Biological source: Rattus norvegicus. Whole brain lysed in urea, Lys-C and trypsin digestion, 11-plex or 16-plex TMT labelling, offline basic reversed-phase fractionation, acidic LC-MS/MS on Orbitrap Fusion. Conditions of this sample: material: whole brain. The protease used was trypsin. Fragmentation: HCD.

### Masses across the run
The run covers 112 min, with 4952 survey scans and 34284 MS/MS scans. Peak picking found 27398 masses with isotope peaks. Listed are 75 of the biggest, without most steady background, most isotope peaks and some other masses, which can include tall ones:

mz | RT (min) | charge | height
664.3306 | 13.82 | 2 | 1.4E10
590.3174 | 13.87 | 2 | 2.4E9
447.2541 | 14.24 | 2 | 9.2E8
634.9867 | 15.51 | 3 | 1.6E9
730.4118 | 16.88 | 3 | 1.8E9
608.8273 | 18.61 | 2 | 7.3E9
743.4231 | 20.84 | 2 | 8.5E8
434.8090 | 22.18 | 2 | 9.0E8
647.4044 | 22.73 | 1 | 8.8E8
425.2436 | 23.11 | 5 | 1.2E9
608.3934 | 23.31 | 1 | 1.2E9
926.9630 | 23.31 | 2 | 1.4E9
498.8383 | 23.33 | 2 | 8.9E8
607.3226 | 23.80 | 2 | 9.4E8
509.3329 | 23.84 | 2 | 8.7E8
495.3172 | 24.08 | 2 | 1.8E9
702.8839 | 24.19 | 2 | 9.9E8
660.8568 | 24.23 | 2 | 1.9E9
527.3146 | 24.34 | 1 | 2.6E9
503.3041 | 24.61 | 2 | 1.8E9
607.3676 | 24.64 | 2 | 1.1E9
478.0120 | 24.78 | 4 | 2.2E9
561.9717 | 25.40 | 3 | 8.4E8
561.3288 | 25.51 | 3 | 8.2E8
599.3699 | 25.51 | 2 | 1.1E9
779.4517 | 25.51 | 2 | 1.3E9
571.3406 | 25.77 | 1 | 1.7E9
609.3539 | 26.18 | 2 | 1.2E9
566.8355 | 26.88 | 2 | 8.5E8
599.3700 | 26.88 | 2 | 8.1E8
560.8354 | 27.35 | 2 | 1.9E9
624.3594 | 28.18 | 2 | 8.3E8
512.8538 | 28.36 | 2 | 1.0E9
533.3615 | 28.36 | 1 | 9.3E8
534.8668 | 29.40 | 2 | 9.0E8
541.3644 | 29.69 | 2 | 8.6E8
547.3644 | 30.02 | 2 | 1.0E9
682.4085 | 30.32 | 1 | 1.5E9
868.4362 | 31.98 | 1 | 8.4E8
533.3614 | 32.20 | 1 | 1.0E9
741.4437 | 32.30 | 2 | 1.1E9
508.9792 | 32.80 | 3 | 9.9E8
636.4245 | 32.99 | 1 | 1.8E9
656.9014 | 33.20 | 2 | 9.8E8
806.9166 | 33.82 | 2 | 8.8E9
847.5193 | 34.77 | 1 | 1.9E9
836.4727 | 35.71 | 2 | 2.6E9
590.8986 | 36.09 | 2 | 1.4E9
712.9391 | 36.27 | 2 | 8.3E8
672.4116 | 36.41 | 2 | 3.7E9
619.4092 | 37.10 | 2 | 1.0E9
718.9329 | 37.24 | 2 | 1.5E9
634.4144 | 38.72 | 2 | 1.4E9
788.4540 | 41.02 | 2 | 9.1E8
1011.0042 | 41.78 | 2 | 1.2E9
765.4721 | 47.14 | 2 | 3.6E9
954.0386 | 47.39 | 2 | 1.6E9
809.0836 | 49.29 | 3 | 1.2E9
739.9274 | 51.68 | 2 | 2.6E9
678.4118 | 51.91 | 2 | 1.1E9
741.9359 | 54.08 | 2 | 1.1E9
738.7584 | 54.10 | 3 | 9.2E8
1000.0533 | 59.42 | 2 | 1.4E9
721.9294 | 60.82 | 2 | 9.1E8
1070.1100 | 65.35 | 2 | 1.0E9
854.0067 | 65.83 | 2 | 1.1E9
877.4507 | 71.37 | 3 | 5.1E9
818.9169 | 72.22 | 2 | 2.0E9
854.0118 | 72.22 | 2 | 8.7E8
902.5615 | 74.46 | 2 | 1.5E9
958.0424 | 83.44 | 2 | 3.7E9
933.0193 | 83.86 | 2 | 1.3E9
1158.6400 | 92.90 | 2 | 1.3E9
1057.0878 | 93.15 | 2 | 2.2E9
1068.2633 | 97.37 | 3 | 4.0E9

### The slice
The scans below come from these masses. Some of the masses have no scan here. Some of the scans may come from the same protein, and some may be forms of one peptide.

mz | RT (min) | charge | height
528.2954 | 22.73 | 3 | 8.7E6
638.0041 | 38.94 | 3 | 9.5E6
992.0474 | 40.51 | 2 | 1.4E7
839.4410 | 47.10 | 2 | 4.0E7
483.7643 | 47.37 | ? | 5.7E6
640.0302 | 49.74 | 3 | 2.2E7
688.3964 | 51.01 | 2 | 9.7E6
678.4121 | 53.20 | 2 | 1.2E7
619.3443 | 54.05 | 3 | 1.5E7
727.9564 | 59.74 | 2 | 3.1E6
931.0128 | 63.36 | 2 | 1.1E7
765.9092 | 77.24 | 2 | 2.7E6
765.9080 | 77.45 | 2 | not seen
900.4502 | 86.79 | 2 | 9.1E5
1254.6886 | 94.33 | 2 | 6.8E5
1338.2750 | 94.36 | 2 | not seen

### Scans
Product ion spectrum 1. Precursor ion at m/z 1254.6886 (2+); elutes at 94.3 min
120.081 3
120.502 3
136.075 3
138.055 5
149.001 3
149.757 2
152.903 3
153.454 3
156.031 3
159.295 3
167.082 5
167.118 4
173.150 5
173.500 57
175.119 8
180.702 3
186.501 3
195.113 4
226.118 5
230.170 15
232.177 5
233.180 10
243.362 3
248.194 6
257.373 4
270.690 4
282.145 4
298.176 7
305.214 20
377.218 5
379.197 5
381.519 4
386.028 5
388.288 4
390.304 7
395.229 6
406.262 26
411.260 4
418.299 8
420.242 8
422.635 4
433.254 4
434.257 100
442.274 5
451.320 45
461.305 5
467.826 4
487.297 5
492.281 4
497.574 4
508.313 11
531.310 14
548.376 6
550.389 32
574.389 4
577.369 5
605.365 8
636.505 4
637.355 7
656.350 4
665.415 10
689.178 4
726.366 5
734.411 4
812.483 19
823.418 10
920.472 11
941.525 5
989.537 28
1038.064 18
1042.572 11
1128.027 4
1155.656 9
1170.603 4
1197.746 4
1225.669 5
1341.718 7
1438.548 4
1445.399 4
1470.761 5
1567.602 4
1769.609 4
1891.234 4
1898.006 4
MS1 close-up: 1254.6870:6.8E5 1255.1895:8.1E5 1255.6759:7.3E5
Interpreted peaks: 120.081: imm. F, 167.118: PP-CO internal, 195.113: PP internal, 282.145: PPS internal, 298.176: PSL internal, 305.214: tag ion, 379.197: PPPS internal, 395.229: PPSL internal, 406.262: a1, 411.260: PSLL internal, 434.257: b1, 451.320: y1, 492.281: PPPSL internal, 508.313: PPSLL internal, 531.310: b2, 550.389: y2, 605.365: PPPSLL internal, 637.355: PPSLLE internal, 665.415: y3, 812.483: y4, 941.525: y5, 989.537: y15(2+), 1038.064: y16(2+), 1042.572: y6, 1155.656: y7, 1341.718: y9, 1470.761: y10
Best match: (+304.21)-EPPPSLLEADLTEFDVK(+304.21)
Confidence: near certain, 99%
Runners-up: n/a
From: Patatin-like phospholipase domain-containing protein 7 (Pnpla7, Q5BK26)

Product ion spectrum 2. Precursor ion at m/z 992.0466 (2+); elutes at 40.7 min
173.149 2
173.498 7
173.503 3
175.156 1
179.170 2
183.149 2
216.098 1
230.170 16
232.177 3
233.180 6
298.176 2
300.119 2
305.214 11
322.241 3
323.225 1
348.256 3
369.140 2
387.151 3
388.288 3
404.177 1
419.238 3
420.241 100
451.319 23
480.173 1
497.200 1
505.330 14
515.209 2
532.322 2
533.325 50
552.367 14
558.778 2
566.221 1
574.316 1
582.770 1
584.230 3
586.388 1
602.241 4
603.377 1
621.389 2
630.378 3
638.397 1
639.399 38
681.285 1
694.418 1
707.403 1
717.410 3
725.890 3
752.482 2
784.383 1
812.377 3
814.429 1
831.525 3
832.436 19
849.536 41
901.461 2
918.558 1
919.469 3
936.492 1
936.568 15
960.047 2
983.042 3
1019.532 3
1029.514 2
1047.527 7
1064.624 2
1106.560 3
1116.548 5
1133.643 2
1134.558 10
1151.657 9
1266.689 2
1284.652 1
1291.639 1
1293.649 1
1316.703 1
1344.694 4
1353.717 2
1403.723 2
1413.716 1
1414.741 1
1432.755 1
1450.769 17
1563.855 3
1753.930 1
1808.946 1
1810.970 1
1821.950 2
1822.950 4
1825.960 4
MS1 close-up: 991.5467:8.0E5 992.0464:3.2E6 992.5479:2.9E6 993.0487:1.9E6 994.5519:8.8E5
Interpreted peaks: 216.098: SQ internal, 298.176: IPS internal, 300.119: PSD internal, 305.214: tag ion, 387.151: PSDS internal, 420.241: b1, 451.319: y1, 505.330: a2, 515.209: PSDSQ internal, 533.325: b2, 552.367: y2, 602.241: PSDSQS internal, 621.389: y3-H2O, 630.378: b3, 639.399: y3, 717.410: b4, 725.890: y11(2+), 752.482: y4, 814.429: b5-H2O, 831.525: y5-H2O, 832.436: b5, 849.536: y5, 901.461: b6-H2O, 918.558: y6-H2O, 919.469: b6, 936.568: y6, 983.042: parent-H2O(2+), 1019.532: a7, 1029.514: b7-H2O, 1047.527: b7, 1064.624: y7, 1106.560: a8, 1116.548: b8-H2O, 1133.643: y8-H2O, 1134.558: b8, 1151.657: y8, 1266.689: y9, 1316.703: a10, 1344.694: b10, 1353.717: y10, 1413.716: b11-H2O, 1432.755: y11-H2O, 1450.769: y11, 1563.855: y12
Best match: (+304.21)-DIPSDSQSPISTK(+304.21)
Confidence: near certain, 99%
Runners-up: n/a
From: Myb-binding protein 1A (Mybbp1a, O35821)

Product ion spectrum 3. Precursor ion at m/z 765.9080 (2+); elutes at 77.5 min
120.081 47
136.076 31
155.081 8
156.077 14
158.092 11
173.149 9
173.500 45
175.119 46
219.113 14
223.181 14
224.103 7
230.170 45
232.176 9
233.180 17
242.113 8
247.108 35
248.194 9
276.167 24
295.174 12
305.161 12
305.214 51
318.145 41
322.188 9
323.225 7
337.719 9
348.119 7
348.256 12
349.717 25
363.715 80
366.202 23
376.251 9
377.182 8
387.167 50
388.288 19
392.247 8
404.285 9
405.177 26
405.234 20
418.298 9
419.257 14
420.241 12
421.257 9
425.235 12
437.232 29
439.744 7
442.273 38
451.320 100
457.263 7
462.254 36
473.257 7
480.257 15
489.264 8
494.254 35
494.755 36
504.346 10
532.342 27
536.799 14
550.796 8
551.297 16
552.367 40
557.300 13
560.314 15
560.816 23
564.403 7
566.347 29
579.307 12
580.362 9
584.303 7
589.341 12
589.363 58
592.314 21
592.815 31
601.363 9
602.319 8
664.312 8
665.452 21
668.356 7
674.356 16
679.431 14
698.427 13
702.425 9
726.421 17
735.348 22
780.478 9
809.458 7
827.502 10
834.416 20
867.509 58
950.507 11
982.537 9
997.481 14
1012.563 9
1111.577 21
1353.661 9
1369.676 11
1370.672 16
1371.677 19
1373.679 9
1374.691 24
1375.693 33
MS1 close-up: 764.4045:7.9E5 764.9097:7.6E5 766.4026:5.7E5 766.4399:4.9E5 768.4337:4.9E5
Interpreted peaks: 120.081: imm. F, 136.076: imm. Y, 158.092: y1-NH3, 175.119: y1, 305.161: y2-NH3, 305.214: tag ion, 322.188: y2, 392.247: a1, 420.241: b1, 421.257: y3, 664.312: b3, 735.348: b4, 834.416: b5, 867.509: y7, 982.537: y8, 997.481: b6, 1111.577: y9
Best match: (+304.21)-DEDAVYLVFR
Confidence: near certain, 99%
Runners-up: n/a
From: Sialidase-3 (Neu3, Q99PW5)

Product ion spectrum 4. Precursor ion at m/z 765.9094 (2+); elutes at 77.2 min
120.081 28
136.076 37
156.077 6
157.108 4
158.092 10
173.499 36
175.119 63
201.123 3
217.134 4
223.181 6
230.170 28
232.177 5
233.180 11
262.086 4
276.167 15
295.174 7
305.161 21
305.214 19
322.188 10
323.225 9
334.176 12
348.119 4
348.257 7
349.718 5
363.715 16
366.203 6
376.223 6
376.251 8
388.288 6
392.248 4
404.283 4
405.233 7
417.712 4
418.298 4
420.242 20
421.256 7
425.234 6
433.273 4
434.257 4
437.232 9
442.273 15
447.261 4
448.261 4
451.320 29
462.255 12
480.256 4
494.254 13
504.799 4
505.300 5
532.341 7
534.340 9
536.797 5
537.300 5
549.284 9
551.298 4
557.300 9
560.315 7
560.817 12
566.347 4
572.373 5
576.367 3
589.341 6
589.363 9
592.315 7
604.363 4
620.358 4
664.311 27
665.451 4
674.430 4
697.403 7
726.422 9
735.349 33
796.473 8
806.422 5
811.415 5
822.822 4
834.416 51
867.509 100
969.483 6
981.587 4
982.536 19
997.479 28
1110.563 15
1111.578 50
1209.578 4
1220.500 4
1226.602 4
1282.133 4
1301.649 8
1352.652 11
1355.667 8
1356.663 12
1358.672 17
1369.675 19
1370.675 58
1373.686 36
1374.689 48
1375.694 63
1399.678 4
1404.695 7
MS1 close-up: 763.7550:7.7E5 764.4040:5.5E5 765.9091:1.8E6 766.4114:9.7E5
Same precursor as scan 3 and at about the same time. Recurring here: scan 3's b5, b6, y1, y2, y3, y7, y8 and y9.
Interpreted peaks: 120.081: imm. F, 136.076: imm. Y, 157.108: y1-H2O, 158.092: y1-NH3, 175.119: y1, 305.161: y2-NH3, 305.214: tag ion, 322.188: y2, 334.176: AVY internal, 376.223: VYL internal, 392.248: a1, 420.242: b1, 421.256: y3, 434.257: y7(2+), 447.261: AVYL internal, 534.340: y4, 549.284: b2, 664.311: b3, 697.403: y5, 735.349: b4, 796.473: y6, 806.422: a5, 834.416: b5, 867.509: y7, 969.483: a6, 982.536: y8, 997.479: b6, 1110.563: b7, 1111.578: y9
Best match: (+304.21)-DEDAVYLVFR
Confidence: near certain, 99%
Runners-up: n/a
From: Sialidase-3 (Neu3, Q99PW5)

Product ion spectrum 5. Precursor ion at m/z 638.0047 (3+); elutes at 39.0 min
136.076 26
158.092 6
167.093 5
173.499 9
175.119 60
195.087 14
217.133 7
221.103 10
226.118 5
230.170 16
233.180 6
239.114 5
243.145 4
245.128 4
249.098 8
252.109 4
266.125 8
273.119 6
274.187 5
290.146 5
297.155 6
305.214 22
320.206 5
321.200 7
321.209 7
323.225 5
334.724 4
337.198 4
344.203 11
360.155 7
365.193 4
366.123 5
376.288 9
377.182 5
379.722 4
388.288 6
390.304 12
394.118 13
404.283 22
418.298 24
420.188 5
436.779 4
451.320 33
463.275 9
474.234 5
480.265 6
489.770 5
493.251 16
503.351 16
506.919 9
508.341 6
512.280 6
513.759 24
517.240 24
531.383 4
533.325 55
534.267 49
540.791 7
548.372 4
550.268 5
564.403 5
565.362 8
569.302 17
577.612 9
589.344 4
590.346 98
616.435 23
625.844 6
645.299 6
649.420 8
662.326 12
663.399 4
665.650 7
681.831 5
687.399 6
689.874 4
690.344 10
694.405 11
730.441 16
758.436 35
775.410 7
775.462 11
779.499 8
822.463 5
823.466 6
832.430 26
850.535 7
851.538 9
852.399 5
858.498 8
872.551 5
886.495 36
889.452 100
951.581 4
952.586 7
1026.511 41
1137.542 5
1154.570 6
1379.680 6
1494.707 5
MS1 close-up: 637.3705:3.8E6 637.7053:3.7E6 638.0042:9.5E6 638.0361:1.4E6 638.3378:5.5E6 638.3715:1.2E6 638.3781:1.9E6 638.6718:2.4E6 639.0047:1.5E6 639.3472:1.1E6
Interpreted peaks: 158.092: y1-NH3, 167.093: HG-CO internal, 175.119: y1, 195.087: HG internal, 217.133: PF-CO internal, 226.118: QP internal, 245.128: PF internal, 252.109: HGG internal, 266.125: QH internal, 273.119: y2-NH3, 290.146: y2, 297.155: PAQ internal, 305.214: tag ion, 360.155: PFD internal, 365.193: HGGL internal, 390.304: a1, 418.298: b1, 420.188: y3-NH3, 512.280: b7(2+), 513.759: y9(2+), 517.240: y4-NH3, 533.325: b2, 534.267: y4, 540.791: b8(2+), 569.302: b9(2+), 590.346: b3, 625.844: b10(2+), 645.299: y5-NH3, 662.326: y5, 681.831: y13-NH3(2+), 687.399: b4, 689.874: b11(2+), 690.344: y13(2+), 730.441: a5, 758.436: b5, 775.410: y6, 832.430: y7, 858.498: a6, 886.495: b6, 889.452: y8, 1026.511: y9, 1137.542: y10-NH3, 1154.570: y10, 1379.680: y13, 1494.707: y14
Best match: (+304.21)-IDGPAQHGGLQPFDR
Confidence: near certain, 99%
Runners-up: n/a
From: Glutamate receptor-interacting protein 2 (Grip2, Q9WTW1)

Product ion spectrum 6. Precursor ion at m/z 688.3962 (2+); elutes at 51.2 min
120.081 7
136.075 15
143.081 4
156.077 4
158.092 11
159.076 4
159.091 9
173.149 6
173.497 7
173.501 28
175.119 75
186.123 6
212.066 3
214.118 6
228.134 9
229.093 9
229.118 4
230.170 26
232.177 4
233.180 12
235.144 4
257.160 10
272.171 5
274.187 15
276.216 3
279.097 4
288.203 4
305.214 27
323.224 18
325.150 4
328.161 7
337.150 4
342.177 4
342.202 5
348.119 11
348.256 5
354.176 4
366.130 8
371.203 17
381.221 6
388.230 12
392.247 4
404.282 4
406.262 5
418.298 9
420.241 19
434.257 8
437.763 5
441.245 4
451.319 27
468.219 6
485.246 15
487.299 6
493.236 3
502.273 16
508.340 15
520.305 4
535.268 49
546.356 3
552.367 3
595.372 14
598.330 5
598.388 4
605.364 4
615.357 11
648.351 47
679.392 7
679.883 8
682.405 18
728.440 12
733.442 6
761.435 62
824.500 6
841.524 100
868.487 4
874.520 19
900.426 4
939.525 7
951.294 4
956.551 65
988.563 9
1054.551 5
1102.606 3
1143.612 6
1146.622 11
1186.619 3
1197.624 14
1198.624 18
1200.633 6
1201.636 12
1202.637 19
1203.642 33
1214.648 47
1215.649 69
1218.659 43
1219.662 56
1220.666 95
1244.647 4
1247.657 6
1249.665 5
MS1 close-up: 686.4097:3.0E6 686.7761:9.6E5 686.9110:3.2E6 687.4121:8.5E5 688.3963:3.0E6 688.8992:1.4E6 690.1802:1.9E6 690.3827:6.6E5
Interpreted peaks: 158.092: y1-NH3, 175.119: y1, 186.123: NV-CO internal, 214.118: NV internal, 228.134: LN internal, 229.093: NN internal, 229.118: DL internal, 257.160: y2-NH3, 274.187: y2, 305.214: tag ion, 328.161: NNV internal, 342.177: LNN internal, 342.202: DLL internal, 371.203: y3-NH3, 388.230: y3, 392.247: a1, 420.241: b1, 441.245: LNNV internal, 485.246: y4-NH3, 502.273: y4, 535.268: b2, 598.330: y5-NH3, 615.357: y5, 648.351: b3, 679.392: parent-H2O(2+), 679.883: parent-NH3(2+), 728.440: y6, 733.442: a4, 761.435: b4, 824.500: y7-NH3, 841.524: y7, 874.520: b5, 939.525: y8-NH3, 956.551: y8, 988.563: b6, 1102.606: b7
Best match: (+304.21)-DDLLLNNVR
Confidence: near certain, 99%
Runners-up: n/a
From: ATP-dependent (S)-NAD(P)H-hydrate dehydratase (Naxd, D4AAT7)

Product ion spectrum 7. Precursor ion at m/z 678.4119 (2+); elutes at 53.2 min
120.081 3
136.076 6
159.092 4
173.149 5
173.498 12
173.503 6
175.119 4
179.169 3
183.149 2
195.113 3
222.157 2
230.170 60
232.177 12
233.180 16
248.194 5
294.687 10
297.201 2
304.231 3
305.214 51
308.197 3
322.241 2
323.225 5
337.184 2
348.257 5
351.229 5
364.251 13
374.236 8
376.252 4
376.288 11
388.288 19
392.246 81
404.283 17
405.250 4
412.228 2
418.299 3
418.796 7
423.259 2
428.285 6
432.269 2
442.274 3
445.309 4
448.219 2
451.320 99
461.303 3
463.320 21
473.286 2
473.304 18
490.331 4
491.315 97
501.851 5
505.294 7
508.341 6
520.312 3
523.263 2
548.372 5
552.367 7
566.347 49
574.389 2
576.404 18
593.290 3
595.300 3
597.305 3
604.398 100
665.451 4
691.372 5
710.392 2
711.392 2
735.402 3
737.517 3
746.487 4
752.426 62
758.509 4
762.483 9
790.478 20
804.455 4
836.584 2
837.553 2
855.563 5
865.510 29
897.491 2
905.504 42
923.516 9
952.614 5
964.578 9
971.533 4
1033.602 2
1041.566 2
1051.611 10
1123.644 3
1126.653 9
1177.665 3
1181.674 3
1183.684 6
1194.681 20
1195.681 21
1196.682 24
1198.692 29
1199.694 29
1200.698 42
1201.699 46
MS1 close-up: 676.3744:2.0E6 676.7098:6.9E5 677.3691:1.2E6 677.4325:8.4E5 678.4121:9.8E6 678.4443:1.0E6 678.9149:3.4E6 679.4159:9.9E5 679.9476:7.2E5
Interpreted peaks: 305.214: tag ion, 364.251: a1, 392.246: b1, 451.320: y1, 463.320: a2, 473.304: b2-H2O, 491.315: b2, 548.372: y2, 576.404: a3, 604.398: b3, 735.402: y4-NH3, 752.426: y4, 865.510: y5, 905.504: b6, 964.578: y6
Best match: (+304.21)-SVLM(+15.99)GPK(+304.21)
Confidence: toss-up, 40%
Runners-up: other, toss-up, 60%
From: Perilipin 4 (Plin4, M0R7S5), if the peptide is right

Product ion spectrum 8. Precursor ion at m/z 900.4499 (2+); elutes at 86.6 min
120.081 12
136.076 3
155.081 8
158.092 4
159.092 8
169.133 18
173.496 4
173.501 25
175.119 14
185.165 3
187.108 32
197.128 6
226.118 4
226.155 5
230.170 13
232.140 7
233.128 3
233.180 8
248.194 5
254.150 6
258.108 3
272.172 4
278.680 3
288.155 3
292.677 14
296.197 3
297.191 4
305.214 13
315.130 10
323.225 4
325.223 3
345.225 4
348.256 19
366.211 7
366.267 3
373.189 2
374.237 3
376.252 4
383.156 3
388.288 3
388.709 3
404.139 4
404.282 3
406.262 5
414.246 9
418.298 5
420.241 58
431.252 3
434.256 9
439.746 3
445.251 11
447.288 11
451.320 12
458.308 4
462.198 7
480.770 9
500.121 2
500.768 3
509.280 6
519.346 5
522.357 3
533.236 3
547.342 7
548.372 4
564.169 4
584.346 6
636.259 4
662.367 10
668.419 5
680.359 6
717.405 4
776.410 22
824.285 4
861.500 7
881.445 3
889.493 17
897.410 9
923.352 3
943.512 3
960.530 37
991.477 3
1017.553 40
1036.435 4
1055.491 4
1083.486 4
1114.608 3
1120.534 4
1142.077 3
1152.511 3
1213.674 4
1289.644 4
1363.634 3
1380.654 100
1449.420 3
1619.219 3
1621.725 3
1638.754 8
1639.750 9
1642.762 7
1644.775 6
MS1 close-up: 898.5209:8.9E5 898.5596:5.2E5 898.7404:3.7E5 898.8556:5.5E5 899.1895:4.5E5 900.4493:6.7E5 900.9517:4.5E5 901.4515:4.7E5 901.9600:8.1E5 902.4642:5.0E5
Interpreted peaks: 136.076: imm. Y, 158.092: y1-NH3, 159.092: imm. W, 175.119: y1, 232.140: y2, 305.214: tag ion, 345.225: y3, 373.189: C(+57.02)VL internal, 404.139: C(+57.02)GW internal, 420.241: b1, 458.308: y4, 564.169: C(+57.02)GWC(+57.02) internal, 680.359: b3, 717.405: y6, 824.285: PYC(+57.02)GWC(+57.02) internal, 897.410: b5, 1055.491: a6, 1083.486: b6, 1120.534: y9, 1363.634: y11-NH3, 1380.654: y11
Best match: (+304.21)-DPYC(+57.02)GWC(+57.02)VLLGR
Confidence: near certain, 99%
Runners-up: n/a
From: Plexin-B1 (Plxnb1, D3ZDX5)

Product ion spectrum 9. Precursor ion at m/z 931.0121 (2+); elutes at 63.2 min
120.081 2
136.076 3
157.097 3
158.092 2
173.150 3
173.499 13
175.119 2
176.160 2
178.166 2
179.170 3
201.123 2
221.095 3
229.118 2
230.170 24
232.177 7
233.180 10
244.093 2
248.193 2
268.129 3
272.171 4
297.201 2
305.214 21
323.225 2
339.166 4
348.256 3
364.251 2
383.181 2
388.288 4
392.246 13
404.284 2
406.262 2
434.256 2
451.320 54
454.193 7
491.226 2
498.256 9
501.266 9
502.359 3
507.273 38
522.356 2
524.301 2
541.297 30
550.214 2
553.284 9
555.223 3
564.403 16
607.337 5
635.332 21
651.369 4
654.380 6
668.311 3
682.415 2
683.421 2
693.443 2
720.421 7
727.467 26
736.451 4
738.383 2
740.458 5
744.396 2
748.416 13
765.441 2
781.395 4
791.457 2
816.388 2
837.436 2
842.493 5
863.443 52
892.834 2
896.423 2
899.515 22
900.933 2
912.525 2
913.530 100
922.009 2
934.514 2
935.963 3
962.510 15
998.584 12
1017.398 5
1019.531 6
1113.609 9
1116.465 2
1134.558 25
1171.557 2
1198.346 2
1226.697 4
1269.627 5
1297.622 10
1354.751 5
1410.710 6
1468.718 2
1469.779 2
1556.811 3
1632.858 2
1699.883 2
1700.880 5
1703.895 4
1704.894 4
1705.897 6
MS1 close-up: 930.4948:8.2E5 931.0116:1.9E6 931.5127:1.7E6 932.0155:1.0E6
Interpreted peaks: 136.076: imm. Y, 157.097: VG internal, 201.123: LD-CO internal, 229.118: LD internal, 244.093: DQ internal, 305.214: tag ion, 364.251: a1, 392.246: b1, 451.320: y1, 507.273: b2, 564.403: y2, 607.337: a3, 635.332: b3, 720.421: a4, 727.467: y3, 748.416: b4, 842.493: y4, 863.443: b5, 899.515: y5, 922.009: parent-H2O(2+), 934.514: a6, 962.510: b6, 998.584: y6, 1019.531: b7, 1113.609: y7, 1134.558: b8, 1226.697: y8, 1269.627: a9, 1297.622: b9, 1354.751: y9, 1410.710: b10, 1469.779: y10
Best match: (+304.21)-SDQLDVGDYIK(+304.21)
Confidence: near certain, 99%
Runners-up: n/a
From: Glutamate receptor-interacting protein 1 (Grip1, P97879)

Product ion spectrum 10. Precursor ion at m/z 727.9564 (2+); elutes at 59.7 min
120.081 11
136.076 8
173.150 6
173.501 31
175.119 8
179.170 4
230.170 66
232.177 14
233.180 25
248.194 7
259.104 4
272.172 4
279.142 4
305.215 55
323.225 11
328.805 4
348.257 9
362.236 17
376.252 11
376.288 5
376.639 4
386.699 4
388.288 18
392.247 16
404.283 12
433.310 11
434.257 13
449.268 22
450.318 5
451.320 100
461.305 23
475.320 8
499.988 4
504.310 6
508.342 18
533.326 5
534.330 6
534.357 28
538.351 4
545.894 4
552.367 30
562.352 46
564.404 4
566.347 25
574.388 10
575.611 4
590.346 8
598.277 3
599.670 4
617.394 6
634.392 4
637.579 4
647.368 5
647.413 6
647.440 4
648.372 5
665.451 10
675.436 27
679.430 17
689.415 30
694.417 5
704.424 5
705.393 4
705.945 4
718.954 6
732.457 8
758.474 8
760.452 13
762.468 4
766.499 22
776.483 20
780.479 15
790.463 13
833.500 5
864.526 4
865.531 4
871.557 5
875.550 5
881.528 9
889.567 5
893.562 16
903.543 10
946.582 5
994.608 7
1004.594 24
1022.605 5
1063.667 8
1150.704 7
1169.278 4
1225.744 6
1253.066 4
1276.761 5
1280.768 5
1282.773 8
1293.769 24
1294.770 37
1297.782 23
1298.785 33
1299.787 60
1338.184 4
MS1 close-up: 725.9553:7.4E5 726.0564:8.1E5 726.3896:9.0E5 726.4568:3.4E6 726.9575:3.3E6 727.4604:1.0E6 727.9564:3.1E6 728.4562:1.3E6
Interpreted peaks: 305.215: tag ion, 392.247: b1, 433.310: y1-H2O, 449.268: b2, 451.320: y1, 534.357: a3, 562.352: b3, 566.347: y2, 647.440: a4, 675.436: b4, 679.430: y3, 718.954: parent-H2O(2+), 758.474: b5-H2O, 762.468: y4-H2O, 776.483: b5, 780.479: y4, 871.557: b6-H2O, 875.550: y5-H2O, 889.567: b6, 893.562: y5, 1004.594: b7, 1063.667: y7
Best match: (+304.21)-SGILTLDK(+304.21)
Confidence: near certain, 99%
Runners-up: n/a
From: Protein strawberry notch homolog 1 (Sbno1, Q5BJL5)

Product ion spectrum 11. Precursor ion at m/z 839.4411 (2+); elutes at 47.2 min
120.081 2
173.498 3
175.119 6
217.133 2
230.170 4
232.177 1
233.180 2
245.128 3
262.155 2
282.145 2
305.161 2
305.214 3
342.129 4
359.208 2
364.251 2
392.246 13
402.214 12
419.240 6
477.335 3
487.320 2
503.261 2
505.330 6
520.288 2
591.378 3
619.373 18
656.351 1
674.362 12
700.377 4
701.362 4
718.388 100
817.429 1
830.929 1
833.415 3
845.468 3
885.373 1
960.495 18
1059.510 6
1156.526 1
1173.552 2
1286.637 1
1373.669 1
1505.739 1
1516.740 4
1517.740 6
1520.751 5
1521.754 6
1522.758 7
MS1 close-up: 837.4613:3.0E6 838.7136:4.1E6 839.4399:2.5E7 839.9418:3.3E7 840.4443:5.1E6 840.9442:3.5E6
Interpreted peaks: 120.081: imm. F, 175.119: y1, 217.133: PF-CO internal, 245.128: PF internal, 305.161: y2-NH3, 305.214: tag ion, 342.129: PED internal, 364.251: a1, 392.246: b1, 402.214: y3-NH3, 419.240: y3, 477.335: a2, 487.320: b2-H2O, 503.261: y4-NH3, 505.330: b2, 520.288: y4, 591.378: a3, 619.373: b3, 700.377: y6-H2O, 701.362: y6-NH3, 718.388: y6, 830.929: parent-NH3(2+), 833.415: y7, 845.468: b5, 960.495: b6, 1059.510: y9, 1156.526: y10-NH3, 1173.552: y10, 1286.637: y11
Best match: (+304.21)-SLNPEDPTTPFR
Confidence: near certain, 99%
Runners-up: n/a
From: Plexin-B1 (Plxnb1, D3ZDX5)

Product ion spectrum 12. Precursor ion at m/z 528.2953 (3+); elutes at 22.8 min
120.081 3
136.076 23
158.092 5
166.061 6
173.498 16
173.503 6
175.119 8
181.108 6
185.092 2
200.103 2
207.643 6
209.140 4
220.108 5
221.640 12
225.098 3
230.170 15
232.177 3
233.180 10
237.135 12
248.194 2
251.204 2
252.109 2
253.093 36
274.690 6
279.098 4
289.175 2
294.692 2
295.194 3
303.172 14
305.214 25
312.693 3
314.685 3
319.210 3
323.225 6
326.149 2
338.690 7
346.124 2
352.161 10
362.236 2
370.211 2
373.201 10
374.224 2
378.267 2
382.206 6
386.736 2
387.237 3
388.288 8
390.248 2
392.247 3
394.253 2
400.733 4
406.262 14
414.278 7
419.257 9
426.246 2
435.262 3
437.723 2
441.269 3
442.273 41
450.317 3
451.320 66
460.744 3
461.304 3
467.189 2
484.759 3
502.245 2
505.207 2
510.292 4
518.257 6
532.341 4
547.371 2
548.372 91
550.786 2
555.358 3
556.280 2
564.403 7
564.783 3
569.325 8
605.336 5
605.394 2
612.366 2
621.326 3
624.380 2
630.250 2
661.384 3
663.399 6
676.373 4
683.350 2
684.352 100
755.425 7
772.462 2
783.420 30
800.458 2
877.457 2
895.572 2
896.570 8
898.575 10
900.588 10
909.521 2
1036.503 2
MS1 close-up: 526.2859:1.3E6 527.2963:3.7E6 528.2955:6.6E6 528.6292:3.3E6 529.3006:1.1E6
Interpreted peaks: 136.076: imm. Y, 209.140: VH-CO internal, 225.098: HD-CO internal, 237.135: VH internal, 253.093: HD internal, 274.690: y2(2+), 279.098: YD internal, 305.214: tag ion, 352.161: DVH internal, 378.267: a1, 400.733: y4(2+), 406.262: b1, 451.320: y1, 460.744: b5(2+), 467.189: DVHD internal, 518.257: b6(2+), 548.372: y2, 569.325: b2, 663.399: y3, 684.352: b3, 755.425: a4, 783.420: b4, 800.458: y4
Best match: (+304.21)-TYDVHDPK(+304.21)
Confidence: near certain, 99%
Runners-up: n/a
From: Protein odr-4 homolog (Odr4, A0A8I6AVP7)

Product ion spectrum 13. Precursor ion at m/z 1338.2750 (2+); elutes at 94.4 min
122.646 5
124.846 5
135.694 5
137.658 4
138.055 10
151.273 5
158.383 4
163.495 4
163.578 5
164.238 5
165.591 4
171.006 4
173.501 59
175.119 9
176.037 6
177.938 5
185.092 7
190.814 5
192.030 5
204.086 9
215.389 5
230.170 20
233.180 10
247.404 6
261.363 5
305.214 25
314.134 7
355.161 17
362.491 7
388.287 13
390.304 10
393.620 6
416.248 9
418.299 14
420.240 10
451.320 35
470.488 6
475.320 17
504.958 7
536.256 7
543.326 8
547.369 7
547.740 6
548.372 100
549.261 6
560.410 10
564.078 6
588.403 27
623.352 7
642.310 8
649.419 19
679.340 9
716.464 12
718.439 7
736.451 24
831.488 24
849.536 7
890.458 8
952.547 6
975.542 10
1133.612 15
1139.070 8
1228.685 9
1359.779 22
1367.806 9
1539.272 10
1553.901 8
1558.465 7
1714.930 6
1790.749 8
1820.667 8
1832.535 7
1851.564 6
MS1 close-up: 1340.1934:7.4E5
Interpreted peaks: 305.214: tag ion, 355.161: PEQ internal, 390.304: a1, 418.299: b1, 451.320: y1, 475.320: b2, 548.372: y2, 560.410: a3, 588.403: b3, 649.419: y3, 716.464: b4, 718.439: y4-H2O, 736.451: y4, 831.488: b5, 849.536: y5, 975.542: b7, 1133.612: b9, 1228.685: b10-H2O, 1359.779: b11
Best match: (+304.21)-LGLQDGSASLLPEQLLSTPK(+304.21)
Confidence: near certain, 99%
Runners-up: n/a
From: RAB6-interacting golgin (Gorab, B1H222)

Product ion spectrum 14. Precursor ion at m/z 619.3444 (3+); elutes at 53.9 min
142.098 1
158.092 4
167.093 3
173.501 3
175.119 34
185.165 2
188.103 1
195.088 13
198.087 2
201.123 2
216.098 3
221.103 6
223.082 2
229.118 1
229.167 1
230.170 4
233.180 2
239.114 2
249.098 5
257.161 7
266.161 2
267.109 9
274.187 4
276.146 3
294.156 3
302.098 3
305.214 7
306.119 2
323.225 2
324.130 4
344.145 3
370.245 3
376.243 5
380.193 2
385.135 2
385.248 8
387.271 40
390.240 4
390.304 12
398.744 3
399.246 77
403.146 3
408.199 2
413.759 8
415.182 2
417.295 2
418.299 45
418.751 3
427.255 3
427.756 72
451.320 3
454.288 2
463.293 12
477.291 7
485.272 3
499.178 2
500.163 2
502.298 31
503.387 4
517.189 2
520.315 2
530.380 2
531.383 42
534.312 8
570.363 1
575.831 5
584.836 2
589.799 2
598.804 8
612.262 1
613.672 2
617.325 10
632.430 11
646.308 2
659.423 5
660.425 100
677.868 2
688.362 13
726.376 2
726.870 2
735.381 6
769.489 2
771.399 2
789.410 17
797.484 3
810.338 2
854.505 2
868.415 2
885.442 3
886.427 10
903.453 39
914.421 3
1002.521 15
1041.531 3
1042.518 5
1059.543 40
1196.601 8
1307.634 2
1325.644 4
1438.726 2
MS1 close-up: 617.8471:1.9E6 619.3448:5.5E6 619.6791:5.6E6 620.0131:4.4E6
Interpreted peaks: 158.092: y1-NH3, 167.093: HG-CO internal, 175.119: y1, 188.103: NT-CO internal, 195.088: HG internal, 198.087: NT-H2O internal, 201.123: DL-CO internal, 216.098: NT internal, 229.118: DL internal, 239.114: EH-CO internal, 249.098: EH-H2O internal, 257.161: y2-NH3, 267.109: EH internal, 274.187: y2, 294.156: HGV internal, 302.098: ADD internal, 305.214: tag ion, 306.119: EHG-H2O internal, 324.130: EHG internal, 344.145: DDL internal, 370.245: y3-NH3, 380.193: IEH internal, 387.271: y3, 390.240: b4-H2O(2+), 390.304: a1, 399.246: b4(2+), 403.146: TADD internal, 408.199: HGVN internal, 415.182: ADDL internal, 418.299: b1, 418.751: b5-H2O(2+), 427.756: b5(2+), 477.291: b6(2+), 485.272: y4-NH3, 502.298: y4, 503.387: a2, 531.383: b2, 534.312: b7(2+), 575.831: b8-H2O(2+), 584.836: b8(2+), 589.799: y11-H2O(2+), 598.804: y11(2+), 613.672: parent-NH3(3+), 617.325: y5, 632.430: a3, 660.425: b3, 677.868: b10(2+), 688.362: y6, 726.376: b11-H2O(2+), 726.870: b11-NH3(2+), 735.381: b11(2+), 769.489: a4, 771.399: y7-H2O, 789.410: y7, 797.484: b4, 854.505: b5, 885.442: y8-H2O, 886.427: y8-NH3, 903.453: y8, 1002.521: y9, 1041.531: y10-H2O, 1042.518: y10-NH3, 1059.543: y10, 1196.601: y11, 1307.634: y12-H2O, 1325.644: y12, 1438.726: y13
Best match: (+304.21)-LIEHGVNTADDLVR
Confidence: near certain, 99%
Runners-up: n/a
From: Cytokine receptor-like factor 3 (Crlf3, A0A8I6AEZ7)

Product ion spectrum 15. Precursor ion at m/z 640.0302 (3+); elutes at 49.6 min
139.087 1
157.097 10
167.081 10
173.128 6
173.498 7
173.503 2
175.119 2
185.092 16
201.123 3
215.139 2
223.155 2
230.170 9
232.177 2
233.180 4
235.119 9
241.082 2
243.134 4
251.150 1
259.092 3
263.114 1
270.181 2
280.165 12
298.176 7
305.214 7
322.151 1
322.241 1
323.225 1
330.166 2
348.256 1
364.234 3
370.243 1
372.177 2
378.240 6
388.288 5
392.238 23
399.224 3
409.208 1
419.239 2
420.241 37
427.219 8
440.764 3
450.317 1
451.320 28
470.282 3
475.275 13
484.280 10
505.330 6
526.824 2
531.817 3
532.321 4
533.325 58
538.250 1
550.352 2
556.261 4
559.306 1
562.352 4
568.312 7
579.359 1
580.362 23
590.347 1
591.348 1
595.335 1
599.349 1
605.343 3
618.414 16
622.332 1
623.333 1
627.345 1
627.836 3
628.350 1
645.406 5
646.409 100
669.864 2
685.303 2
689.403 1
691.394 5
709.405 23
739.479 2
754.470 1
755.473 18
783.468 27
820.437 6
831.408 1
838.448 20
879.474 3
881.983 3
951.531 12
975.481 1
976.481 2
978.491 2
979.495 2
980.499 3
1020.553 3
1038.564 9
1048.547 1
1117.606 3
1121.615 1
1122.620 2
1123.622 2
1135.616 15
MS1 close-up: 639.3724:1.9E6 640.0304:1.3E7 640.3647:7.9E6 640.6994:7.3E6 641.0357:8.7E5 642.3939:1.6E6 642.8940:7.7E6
Interpreted peaks: 157.097: PS-CO internal, 167.081: PS-H2O internal, 173.128: SL-CO internal, 185.092: PS internal, 201.123: SL internal, 215.139: LE-CO internal, 223.155: LH-CO internal, 235.119: HP internal, 241.082: EE-H2O internal, 243.134: LE internal, 251.150: LH internal, 259.092: EE internal, 280.165: PSL-H2O internal, 298.176: PSL internal, 305.214: tag ion, 322.151: HPS internal, 330.166: SLE internal, 364.234: LLH internal, 372.177: LEE internal, 392.238: b4(2+), 420.241: b1, 427.219: PSLE internal, 440.764: b5(2+), 451.320: y1, 475.275: b6-H2O(2+), 484.280: b6(2+), 505.330: a2, 531.817: b7-H2O(2+), 532.321: b7-H2O(2+) 13C, 533.325: b2, 556.261: PSLEE internal, 559.306: y7-H2O(2+), 562.352: y2-H2O, 568.312: y7(2+), 580.362: y2, 605.343: b8(2+), 618.414: a3, 627.836: y8-H2O(2+), 646.409: b3, 669.864: b9(2+), 685.303: PSLEEE internal, 691.394: y3-H2O, 709.405: y3, 755.473: a4, 783.468: b4, 820.437: y4-H2O, 838.448: y4, 951.531: y5, 1020.553: y6-H2O, 1038.564: y6, 1117.606: y7-H2O, 1135.616: y7
Best match: (+304.21)-DLLHPSLEEEK(+304.21)
Confidence: near certain, 99%
Runners-up: n/a
From: Small ribosomal subunit protein eS27-like (Rps27l, P24051)

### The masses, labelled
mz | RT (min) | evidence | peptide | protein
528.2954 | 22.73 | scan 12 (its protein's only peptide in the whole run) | (+304.21)-TYDVHDPK(+304.21) | Odr4 (rests on one peptide)
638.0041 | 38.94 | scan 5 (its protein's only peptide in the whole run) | (+304.21)-IDGPAQHGGLQPFDR | Grip2 (rests on one peptide)
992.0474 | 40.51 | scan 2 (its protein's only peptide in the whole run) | (+304.21)-DIPSDSQSPISTK(+304.21) | Mybbp1a (rests on one peptide)
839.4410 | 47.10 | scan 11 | (+304.21)-SLNPEDPTTPFR | Plxnb1
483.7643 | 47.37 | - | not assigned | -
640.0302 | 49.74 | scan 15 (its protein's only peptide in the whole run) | (+304.21)-DLLHPSLEEEK(+304.21) | Rps27l (rests on one peptide)
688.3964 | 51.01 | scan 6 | (+304.21)-DDLLLNNVR | Naxd
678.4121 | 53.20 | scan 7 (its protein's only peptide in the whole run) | (+304.21)-SVLM(+15.99)GPK(+304.21) (only a guess) | Plin4, if the peptide is right (rests on one peptide)
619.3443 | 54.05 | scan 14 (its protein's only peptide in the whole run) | (+304.21)-LIEHGVNTADDLVR | Crlf3 (rests on one peptide)
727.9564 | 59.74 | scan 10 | (+304.21)-SGILTLDK(+304.21) | Sbno1
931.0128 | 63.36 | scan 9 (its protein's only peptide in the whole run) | (+304.21)-SDQLDVGDYIK(+304.21) | Grip1 (rests on one peptide)
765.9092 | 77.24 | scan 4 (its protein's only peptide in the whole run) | (+304.21)-DEDAVYLVFR | Neu3 (rests on one peptide)
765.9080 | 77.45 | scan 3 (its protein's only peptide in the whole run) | (+304.21)-DEDAVYLVFR | Neu3 (rests on one peptide)
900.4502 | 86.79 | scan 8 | (+304.21)-DPYC(+57.02)GWC(+57.02)VLLGR | Plxnb1
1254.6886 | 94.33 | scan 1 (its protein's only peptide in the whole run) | (+304.21)-EPPPSLLEADLTEFDVK(+304.21) | Pnpla7 (rests on one peptide)
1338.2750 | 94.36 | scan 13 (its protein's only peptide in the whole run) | (+304.21)-LGLQDGSASLLPEQLLSTPK(+304.21) | Gorab (rests on one peptide)

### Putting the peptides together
- Scans 8 and 11: 2 peptides of Plexin-B1 (Plxnb1, D3ZDX5). These scans cover residues 496-507 and 1368-1379 of its 2121 residues.